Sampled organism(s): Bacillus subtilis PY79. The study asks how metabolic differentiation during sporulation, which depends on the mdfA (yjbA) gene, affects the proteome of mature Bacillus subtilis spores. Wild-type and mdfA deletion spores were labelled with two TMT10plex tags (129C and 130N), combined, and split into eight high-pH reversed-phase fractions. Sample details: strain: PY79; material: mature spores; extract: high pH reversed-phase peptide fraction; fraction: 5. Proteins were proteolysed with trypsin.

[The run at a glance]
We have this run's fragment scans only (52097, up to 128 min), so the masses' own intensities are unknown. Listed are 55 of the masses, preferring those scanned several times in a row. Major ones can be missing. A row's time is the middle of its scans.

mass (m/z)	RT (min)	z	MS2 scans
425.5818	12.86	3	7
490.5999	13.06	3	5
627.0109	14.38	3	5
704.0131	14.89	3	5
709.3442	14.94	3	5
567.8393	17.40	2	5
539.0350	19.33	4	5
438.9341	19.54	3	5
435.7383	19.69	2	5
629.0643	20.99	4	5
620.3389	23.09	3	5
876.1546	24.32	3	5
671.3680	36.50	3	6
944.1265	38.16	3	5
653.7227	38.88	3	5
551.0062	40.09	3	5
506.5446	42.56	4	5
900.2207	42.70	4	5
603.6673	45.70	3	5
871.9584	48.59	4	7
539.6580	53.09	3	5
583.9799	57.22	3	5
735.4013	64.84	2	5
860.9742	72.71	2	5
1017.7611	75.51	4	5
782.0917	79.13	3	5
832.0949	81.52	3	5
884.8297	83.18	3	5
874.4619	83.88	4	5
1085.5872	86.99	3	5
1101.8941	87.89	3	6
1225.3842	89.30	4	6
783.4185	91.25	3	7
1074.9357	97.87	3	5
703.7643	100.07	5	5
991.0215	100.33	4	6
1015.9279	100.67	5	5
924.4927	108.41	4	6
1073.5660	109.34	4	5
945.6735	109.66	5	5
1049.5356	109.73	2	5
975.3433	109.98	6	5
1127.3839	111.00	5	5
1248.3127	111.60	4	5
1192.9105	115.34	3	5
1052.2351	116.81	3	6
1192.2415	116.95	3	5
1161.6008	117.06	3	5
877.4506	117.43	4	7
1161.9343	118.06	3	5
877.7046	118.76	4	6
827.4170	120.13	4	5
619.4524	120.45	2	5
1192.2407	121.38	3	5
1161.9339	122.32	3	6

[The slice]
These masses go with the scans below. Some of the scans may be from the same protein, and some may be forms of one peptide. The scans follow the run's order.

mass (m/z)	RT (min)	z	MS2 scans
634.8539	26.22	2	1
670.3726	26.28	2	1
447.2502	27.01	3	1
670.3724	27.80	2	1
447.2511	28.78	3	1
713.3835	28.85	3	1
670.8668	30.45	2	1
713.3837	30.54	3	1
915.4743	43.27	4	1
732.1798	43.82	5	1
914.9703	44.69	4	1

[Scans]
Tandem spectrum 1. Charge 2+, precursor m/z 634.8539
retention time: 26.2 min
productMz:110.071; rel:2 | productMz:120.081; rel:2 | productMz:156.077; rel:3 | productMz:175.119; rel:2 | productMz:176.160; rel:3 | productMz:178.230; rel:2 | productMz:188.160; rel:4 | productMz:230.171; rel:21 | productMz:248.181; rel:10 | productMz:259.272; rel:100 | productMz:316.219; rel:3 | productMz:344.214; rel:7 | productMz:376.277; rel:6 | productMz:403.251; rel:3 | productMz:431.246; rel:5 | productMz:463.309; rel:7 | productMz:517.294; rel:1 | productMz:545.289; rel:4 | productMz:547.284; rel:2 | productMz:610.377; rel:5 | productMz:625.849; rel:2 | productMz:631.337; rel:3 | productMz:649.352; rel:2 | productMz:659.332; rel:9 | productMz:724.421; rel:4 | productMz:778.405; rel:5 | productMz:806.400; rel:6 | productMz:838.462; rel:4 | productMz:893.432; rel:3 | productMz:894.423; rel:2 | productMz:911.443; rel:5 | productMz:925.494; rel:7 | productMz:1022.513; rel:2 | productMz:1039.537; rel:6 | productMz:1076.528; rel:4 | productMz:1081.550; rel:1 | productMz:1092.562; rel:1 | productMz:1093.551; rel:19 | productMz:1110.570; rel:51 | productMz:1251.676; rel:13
Fragment assignments: y1 = 376.277, y2 = 463.309, y3 = 610.377, y4 = 724.421, y5 = 838.462, y6 = 925.494, b1 = 344.214, b2 = 431.246, b3 = 545.289, b4 = 659.332, b5 = 806.400, b6 = 893.432, a1 = 316.219, a2 = 403.251, a3 = 517.294, a4 = 631.337, a5 = 778.405, p-H2O++ = 625.849, immonium F = 120.081, tag ion = 230.171
Rank 1: [+229.1629]-NSNNFSK[+229.1629] (confidence 99%)

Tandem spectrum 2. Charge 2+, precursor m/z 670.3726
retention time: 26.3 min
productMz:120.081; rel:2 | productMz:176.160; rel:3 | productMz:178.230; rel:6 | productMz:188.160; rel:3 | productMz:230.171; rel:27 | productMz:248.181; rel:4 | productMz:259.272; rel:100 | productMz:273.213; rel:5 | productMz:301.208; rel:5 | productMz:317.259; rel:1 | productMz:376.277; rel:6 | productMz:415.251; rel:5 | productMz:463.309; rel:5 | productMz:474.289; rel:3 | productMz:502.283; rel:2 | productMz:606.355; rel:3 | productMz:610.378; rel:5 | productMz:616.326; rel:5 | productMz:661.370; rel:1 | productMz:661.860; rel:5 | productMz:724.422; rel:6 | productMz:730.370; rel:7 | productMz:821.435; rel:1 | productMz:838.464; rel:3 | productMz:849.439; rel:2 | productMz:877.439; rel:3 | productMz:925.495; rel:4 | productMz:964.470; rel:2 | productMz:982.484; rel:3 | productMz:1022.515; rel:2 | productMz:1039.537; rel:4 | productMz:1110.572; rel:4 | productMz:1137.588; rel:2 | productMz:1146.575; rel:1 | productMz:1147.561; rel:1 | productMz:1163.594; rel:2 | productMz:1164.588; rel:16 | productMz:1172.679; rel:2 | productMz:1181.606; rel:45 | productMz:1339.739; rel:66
Relative to scan 1, the neutral mass is about 71.04 Da heavier. The peaks in common include scan 1's y1, y2, y3, y4, y5 and y6. Shifted by that mass: scan 1's b1 to 415.251 (b2 here), b2 to 502.283 (b3 here), b3 to 616.326 (b4 here), b4 to 730.370 (b5 here), b5 to 877.439 (b6 here).
Fragment assignments: y1 = 376.277, y2 = 463.309, y3 = 610.378, y4 = 724.422, y5 = 838.464, y6 = 925.495, y7 = 1039.537, b1 = 301.208, b2 = 415.251, b3 = 502.283, b4 = 616.326, b5 = 730.370, b6 = 877.439, b7 = 964.470, y5-NH3 = 821.435, y7-NH3 = 1022.515, a1 = 273.213, a3 = 474.289, a6 = 849.439, p-H2O++ = 661.370, p-NH3++ = 661.860, p = 1339.739, immonium F = 120.081, tag ion = 230.171
Rank 1: [+229.1629]-ANSNNFSK[+229.1629] (confidence 99%)

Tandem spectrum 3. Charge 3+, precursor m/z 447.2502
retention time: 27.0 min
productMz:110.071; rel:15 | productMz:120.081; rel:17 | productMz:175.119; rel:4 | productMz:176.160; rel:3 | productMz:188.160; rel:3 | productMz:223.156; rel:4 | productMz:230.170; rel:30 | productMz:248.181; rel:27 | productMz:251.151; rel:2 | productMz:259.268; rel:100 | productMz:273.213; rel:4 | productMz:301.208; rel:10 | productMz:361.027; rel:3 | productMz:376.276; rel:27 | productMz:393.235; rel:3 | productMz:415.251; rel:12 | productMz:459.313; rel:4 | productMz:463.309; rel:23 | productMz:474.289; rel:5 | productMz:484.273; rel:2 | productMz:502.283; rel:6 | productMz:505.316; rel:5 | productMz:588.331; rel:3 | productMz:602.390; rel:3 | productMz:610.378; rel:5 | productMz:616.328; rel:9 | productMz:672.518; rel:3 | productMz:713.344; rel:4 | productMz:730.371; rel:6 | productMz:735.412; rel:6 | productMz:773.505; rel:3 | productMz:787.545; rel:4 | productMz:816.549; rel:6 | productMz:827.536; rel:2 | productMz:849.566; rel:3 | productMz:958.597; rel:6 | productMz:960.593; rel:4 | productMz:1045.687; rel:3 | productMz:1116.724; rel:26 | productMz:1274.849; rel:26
Same neutral mass as scan 2, in a different charge state. Recurring here: that scan's b1, b2, b3, b4, b5, y1, y2 and y3.
Fragment assignments: y1 = 376.276, y2 = 463.309, y3 = 610.378, b1 = 301.208, b2 = 415.251, b3 = 502.283, b4 = 616.328, b5 = 730.371, y2-H2O++ = 223.156, b3-H2O = 484.273, b5-NH3 = 713.344, a1 = 273.213, a3 = 474.289, a4 = 588.331, immonium F = 120.081, tag ion = 230.170
Rank 1: [+229.1629]-ANSNNFSK[+229.1629] (confidence 99%)

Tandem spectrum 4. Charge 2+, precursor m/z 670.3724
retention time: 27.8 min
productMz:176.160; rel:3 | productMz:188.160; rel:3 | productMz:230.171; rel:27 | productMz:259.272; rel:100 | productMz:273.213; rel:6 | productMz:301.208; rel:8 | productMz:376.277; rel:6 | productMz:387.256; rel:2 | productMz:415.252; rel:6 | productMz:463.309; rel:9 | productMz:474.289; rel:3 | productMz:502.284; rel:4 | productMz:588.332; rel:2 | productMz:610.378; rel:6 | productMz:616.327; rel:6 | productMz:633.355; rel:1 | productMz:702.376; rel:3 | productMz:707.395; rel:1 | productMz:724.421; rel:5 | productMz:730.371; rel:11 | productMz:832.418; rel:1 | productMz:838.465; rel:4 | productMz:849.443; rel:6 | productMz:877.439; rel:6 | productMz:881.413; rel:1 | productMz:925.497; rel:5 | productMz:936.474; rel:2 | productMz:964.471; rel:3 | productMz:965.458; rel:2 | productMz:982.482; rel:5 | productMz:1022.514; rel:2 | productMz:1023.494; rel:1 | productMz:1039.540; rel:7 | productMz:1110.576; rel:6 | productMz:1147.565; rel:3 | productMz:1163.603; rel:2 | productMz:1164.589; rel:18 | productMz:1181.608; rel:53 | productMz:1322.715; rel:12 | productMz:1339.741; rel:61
Same precursor as scan 2, but 2 min later. Recurring here: that scan's b7, y1, y2, y3, y4, y5, y6 and y7.
Fragment assignments: y1 = 376.277, y2 = 463.309, y3 = 610.378, y4 = 724.421, y5 = 838.465, y6 = 925.497, y7 = 1039.540, b1 = 301.208, b2 = 415.252, b3 = 502.284, b4 = 616.327, b5 = 730.371, b6 = 877.439, b7 = 964.471, y4-NH3 = 707.395, y7-NH3 = 1022.514, a1 = 273.213, a2 = 387.256, a3 = 474.289, a4 = 588.332, a5 = 702.376, a6 = 849.443, a7 = 936.474, p = 1339.741, tag ion = 230.171
Rank 1: [+229.1629]-ANSNNFSK[+229.1629] (confidence 99%)

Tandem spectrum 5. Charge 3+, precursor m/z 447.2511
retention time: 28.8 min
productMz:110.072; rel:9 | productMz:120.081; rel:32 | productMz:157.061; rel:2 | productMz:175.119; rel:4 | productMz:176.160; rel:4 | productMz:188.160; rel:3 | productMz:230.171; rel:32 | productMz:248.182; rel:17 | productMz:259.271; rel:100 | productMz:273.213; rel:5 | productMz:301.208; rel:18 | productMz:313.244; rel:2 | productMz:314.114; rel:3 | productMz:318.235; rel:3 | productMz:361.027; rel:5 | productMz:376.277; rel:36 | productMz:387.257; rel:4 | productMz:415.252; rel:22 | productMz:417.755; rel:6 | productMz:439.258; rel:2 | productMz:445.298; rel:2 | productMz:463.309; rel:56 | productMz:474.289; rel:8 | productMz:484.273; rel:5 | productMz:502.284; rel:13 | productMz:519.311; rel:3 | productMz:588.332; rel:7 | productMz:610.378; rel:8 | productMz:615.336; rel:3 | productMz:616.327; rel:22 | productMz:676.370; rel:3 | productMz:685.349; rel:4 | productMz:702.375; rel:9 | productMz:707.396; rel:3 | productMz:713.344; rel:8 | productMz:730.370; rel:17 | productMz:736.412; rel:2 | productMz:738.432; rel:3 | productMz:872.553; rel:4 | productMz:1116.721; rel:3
Same neutral mass as scan 2, at another charge, but 2 min later. Shared peaks include scan 2's b1, b2, b3, b4, b5, y1, y2 and y3.
Fragment assignments: y1 = 376.277, y2 = 463.309, y3 = 610.378, b1 = 301.208, b2 = 415.252, b3 = 502.284, b4 = 616.327, b5 = 730.370, y2-H2O = 445.298, y4-NH3 = 707.396, b3-H2O = 484.273, b5-NH3 = 713.344, a1 = 273.213, a2 = 387.257, a3 = 474.289, a4 = 588.332, a5 = 702.375, immonium F = 120.081, tag ion = 230.171
Rank 1: [+229.1629]-ANSNNFSK[+229.1629] (confidence 99%)

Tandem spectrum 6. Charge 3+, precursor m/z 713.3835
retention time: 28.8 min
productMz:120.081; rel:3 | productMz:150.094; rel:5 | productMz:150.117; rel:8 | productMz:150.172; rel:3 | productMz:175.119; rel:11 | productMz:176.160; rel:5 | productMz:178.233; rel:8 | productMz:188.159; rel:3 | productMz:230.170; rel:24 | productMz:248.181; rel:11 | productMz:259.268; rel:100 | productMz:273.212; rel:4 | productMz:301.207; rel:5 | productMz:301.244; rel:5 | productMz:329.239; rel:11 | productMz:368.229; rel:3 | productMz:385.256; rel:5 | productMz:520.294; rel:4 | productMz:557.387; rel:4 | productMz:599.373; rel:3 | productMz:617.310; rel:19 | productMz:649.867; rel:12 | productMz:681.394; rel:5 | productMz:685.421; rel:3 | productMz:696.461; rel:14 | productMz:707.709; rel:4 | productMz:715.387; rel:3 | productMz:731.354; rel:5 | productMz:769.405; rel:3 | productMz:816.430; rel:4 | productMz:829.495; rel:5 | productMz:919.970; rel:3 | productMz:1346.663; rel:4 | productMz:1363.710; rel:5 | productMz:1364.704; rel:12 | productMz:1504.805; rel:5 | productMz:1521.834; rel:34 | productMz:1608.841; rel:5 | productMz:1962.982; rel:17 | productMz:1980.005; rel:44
Fragment assignments: y1 = 175.119, y6 = 715.387, y7 = 816.430, y11 = 1521.834, b1 = 301.207, b4 = 617.310, b5 = 731.354, b10++ = 769.405, b11 = 1608.841, y11-NH3 = 1504.805, a1 = 273.212, p-NH3+++ = 707.709, immonium F = 120.081, tag ion = 230.170
Rank 1: [+229.1629]-ANSN[+0.9840]NFSK[+229.1629]TNAQQVR (confidence 90%); or [+229.1629]-AN[+0.9840]SNNFSK[+229.1629]TNAQQVR (confidence 10%)
The peaks do not settle the modification site.

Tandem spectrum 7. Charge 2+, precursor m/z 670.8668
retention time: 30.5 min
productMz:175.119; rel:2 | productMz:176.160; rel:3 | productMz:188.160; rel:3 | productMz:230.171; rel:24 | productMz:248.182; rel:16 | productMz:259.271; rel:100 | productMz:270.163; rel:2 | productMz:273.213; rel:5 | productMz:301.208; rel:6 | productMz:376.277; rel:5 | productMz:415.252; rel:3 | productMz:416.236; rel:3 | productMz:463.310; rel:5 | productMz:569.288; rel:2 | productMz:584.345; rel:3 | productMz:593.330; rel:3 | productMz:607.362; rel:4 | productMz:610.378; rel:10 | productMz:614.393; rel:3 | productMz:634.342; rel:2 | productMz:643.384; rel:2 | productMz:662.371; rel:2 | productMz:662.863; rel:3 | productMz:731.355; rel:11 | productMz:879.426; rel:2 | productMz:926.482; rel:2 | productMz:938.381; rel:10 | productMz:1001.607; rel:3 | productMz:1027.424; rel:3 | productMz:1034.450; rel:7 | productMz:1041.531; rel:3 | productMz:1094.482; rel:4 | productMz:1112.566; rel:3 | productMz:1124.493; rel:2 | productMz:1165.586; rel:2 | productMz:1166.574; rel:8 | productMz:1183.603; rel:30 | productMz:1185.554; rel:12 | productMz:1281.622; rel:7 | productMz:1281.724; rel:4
Relative to scan 5, this peptide measures about 0.99 Da heavier. The peaks in common include scan 5's b1, b2, y1, y2 and y3. Moved by the same mass: that scan's b5 to 731.355.
Fragment assignments: y1 = 376.277, y2 = 463.310, y3 = 610.378, y6 = 926.482, b1 = 301.208, b2 = 415.252, b5 = 731.355, a1 = 273.213, tag ion = 230.171
Rank 1: [+229.1629]-ANSNN[+0.9840]FSK[+229.1629] (confidence 60%); or [+229.1629]-ANSN[+0.9840]NFSK[+229.1629] (confidence 15%)
The peaks do not settle the modification site.

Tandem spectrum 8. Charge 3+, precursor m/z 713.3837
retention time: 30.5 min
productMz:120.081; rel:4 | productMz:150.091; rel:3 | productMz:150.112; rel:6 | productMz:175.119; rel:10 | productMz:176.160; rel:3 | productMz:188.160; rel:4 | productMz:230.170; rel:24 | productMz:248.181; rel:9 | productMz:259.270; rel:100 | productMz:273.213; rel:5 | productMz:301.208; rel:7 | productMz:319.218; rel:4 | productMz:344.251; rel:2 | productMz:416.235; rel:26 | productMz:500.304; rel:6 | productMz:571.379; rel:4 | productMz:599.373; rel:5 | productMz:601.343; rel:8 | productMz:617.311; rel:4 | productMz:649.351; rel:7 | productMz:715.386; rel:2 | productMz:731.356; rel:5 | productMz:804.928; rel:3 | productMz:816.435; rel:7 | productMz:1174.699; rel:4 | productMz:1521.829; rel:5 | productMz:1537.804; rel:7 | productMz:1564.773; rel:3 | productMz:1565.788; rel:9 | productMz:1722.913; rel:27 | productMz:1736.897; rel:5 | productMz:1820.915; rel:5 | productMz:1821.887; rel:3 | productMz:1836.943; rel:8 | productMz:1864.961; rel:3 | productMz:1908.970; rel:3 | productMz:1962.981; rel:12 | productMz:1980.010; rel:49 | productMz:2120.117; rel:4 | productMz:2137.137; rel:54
Same precursor as scan 6, but 2 min later. A modification may sit on another residue here, which would move the fragments between the two sites. Shared peaks include that scan's b1, b4, b5, y1, y6, y7 and y11.
Fragment assignments: y1 = 175.119, y5 = 601.343, y6 = 715.386, y7 = 816.435, y11 = 1521.829, y13 = 1722.913, b1 = 301.208, b2 = 416.235, b4 = 617.311, b5 = 731.356, b10 = 1537.804, b11++ = 804.928, b12 = 1736.897, b13 = 1864.961, y14-NH3 = 1820.915, a1 = 273.213, immonium F = 120.081, tag ion = 230.170
Rank 1: [+229.1629]-AN[+0.9840]SNNFSK[+229.1629]TNAQQVR (confidence 98%)

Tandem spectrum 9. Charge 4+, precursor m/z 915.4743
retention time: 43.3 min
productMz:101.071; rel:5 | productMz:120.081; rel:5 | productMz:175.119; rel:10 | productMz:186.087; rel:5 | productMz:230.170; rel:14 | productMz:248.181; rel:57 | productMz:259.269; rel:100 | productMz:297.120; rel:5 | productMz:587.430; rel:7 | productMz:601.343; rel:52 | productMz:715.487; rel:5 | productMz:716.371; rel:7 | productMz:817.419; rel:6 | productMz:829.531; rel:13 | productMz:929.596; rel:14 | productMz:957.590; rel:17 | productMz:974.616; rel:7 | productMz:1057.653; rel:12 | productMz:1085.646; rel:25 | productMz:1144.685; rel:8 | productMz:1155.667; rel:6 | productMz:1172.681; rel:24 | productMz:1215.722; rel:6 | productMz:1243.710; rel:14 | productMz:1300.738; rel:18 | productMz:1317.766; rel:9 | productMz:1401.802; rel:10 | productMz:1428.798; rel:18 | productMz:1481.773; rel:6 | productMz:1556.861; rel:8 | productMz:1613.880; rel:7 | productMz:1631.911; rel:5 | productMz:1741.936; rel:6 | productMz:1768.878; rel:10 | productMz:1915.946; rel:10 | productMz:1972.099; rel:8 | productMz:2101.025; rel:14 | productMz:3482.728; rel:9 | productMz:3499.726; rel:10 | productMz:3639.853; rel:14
Fragment assignments: b1 = 587.430, b2 = 715.487, b3 = 829.531, b4 = 957.590, b5 = 1085.646, b6 = 1172.681, b7 = 1243.710, b11 = 1556.861, a4 = 929.596, a5 = 1057.653, a6 = 1144.685, a7 = 1215.722, immonium Q = 101.071, immonium F = 120.081, tag ion = 230.170
Rank 1: [+229.1629]-K[+229.1629]QNQQSAAGQGQFGTEFASETN[+0.9840]AQQVSK[+229.1629] with an M+1 precursor (confidence 25%); or [+229.1629]-K[+229.1629]QNQQSAAGQGQFGTEFASETNAQQVSK[+229.1629] with an M+2 precursor (confidence 25%); or [+229.1629]-K[+229.1629]QNQQSAAGQGQ[+0.9840]FGTEFASETNAQQVSK[+229.1629] with an M+1 precursor (confidence 20%); or [+229.1629]-K[+229.1629]QNQQSAAGQGQFGTEFASETNAQ[+0.9840]QVSK[+229.1629] with an M+1 precursor (confidence 10%)
Either deamidation, or the instrument picked a heavier isotope.

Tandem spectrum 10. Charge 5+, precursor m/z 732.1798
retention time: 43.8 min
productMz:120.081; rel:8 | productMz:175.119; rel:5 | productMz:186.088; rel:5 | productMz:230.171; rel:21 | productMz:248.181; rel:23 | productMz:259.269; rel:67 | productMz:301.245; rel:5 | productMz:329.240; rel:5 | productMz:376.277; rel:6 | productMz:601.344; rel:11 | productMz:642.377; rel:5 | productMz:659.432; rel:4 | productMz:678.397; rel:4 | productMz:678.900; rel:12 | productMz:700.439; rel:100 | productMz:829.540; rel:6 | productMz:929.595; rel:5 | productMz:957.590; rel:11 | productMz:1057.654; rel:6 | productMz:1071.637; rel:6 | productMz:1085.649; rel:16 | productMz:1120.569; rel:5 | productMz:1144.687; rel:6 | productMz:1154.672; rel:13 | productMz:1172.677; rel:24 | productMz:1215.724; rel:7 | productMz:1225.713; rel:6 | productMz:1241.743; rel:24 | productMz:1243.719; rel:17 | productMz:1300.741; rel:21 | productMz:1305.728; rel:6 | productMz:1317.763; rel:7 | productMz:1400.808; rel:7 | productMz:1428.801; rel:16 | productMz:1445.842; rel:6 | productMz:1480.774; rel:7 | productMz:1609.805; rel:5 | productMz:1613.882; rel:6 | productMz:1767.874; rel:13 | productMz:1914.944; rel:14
Fragment assignments: y1 = 376.277, b4 = 957.590, b5 = 1085.649, b6 = 1172.677, b7 = 1243.719, b6-H2O = 1154.672, b7-H2O = 1225.713, a4 = 929.595, a5 = 1057.654, a6 = 1144.687, a7 = 1215.724, immonium F = 120.081, tag ion = 230.171
Rank 1: [+229.1629]-K[+229.1629]QNQQSAAGQGQFGTEFASETNAQQVSK[+229.1629] (confidence 60%)

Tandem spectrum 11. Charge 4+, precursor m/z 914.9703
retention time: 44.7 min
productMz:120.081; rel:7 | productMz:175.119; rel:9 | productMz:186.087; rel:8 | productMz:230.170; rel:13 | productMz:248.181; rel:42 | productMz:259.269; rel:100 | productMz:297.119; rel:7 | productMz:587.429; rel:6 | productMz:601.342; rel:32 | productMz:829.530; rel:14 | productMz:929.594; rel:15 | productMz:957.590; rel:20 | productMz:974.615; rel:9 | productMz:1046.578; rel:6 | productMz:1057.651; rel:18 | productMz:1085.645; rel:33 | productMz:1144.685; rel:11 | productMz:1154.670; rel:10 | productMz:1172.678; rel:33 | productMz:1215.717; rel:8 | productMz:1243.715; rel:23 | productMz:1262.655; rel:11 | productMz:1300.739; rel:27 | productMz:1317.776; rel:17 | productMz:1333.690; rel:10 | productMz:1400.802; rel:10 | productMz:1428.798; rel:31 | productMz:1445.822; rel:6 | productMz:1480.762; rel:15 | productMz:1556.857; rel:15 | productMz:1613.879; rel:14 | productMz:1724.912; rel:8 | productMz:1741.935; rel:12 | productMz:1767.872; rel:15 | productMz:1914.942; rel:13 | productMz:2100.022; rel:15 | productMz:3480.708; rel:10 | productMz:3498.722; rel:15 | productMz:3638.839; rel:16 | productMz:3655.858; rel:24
Fragment assignments: b1 = 587.429, b3 = 829.530, b4 = 957.590, b5 = 1085.645, b6 = 1172.678, b7 = 1243.715, b11 = 1556.857, b6-H2O = 1154.670, a4 = 929.594, a5 = 1057.651, a6 = 1144.685, a7 = 1215.717, immonium F = 120.081, tag ion = 230.170
Rank 1: [+229.1629]-K[+229.1629]QNQQSAAGQGQFGTEFASETNAQQVSK[+229.1629] (confidence 85%)

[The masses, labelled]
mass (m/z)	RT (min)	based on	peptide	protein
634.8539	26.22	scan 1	[+229.1629]-NSNNFSK[+229.1629]	sspE
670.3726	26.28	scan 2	[+229.1629]-ANSNNFSK[+229.1629]	sspE
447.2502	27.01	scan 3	[+229.1629]-ANSNNFSK[+229.1629]	sspE
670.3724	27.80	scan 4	[+229.1629]-ANSNNFSK[+229.1629]	sspE
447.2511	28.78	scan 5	[+229.1629]-ANSNNFSK[+229.1629]	sspE
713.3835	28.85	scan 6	[+229.1629]-ANSN[+0.9840]NFSK[+229.1629]TNAQQVR (site uncertain)	sspE
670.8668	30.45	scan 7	[+229.1629]-ANSNN[+0.9840]FSK[+229.1629] (uncertain)	sspE, if the peptide is right
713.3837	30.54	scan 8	[+229.1629]-AN[+0.9840]SNNFSK[+229.1629]TNAQQVR	sspE
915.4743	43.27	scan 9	[+229.1629]-K[+229.1629]QNQQSAAGQGQFGTEFASETN[+0.9840]AQQVSK[+229.1629] with an M+1 precursor (only a guess)	a variant or close relative of sspE, if the peptide is right
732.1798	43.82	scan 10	[+229.1629]-K[+229.1629]QNQQSAAGQGQFGTEFASETNAQQVSK[+229.1629] (uncertain)	a variant or close relative of sspE, if the peptide is right
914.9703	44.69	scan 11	[+229.1629]-K[+229.1629]QNQQSAAGQGQFGTEFASETNAQQVSK[+229.1629]	a variant or close relative of sspE

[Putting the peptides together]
- Scans 1, 2, 3, 4, 5, 6, 8 and 11: 4 peptides of Small, acid-soluble spore protein gamma-type (sspE, P07784) or of its close relatives. Scans 7, 9 and 10 may belong here too.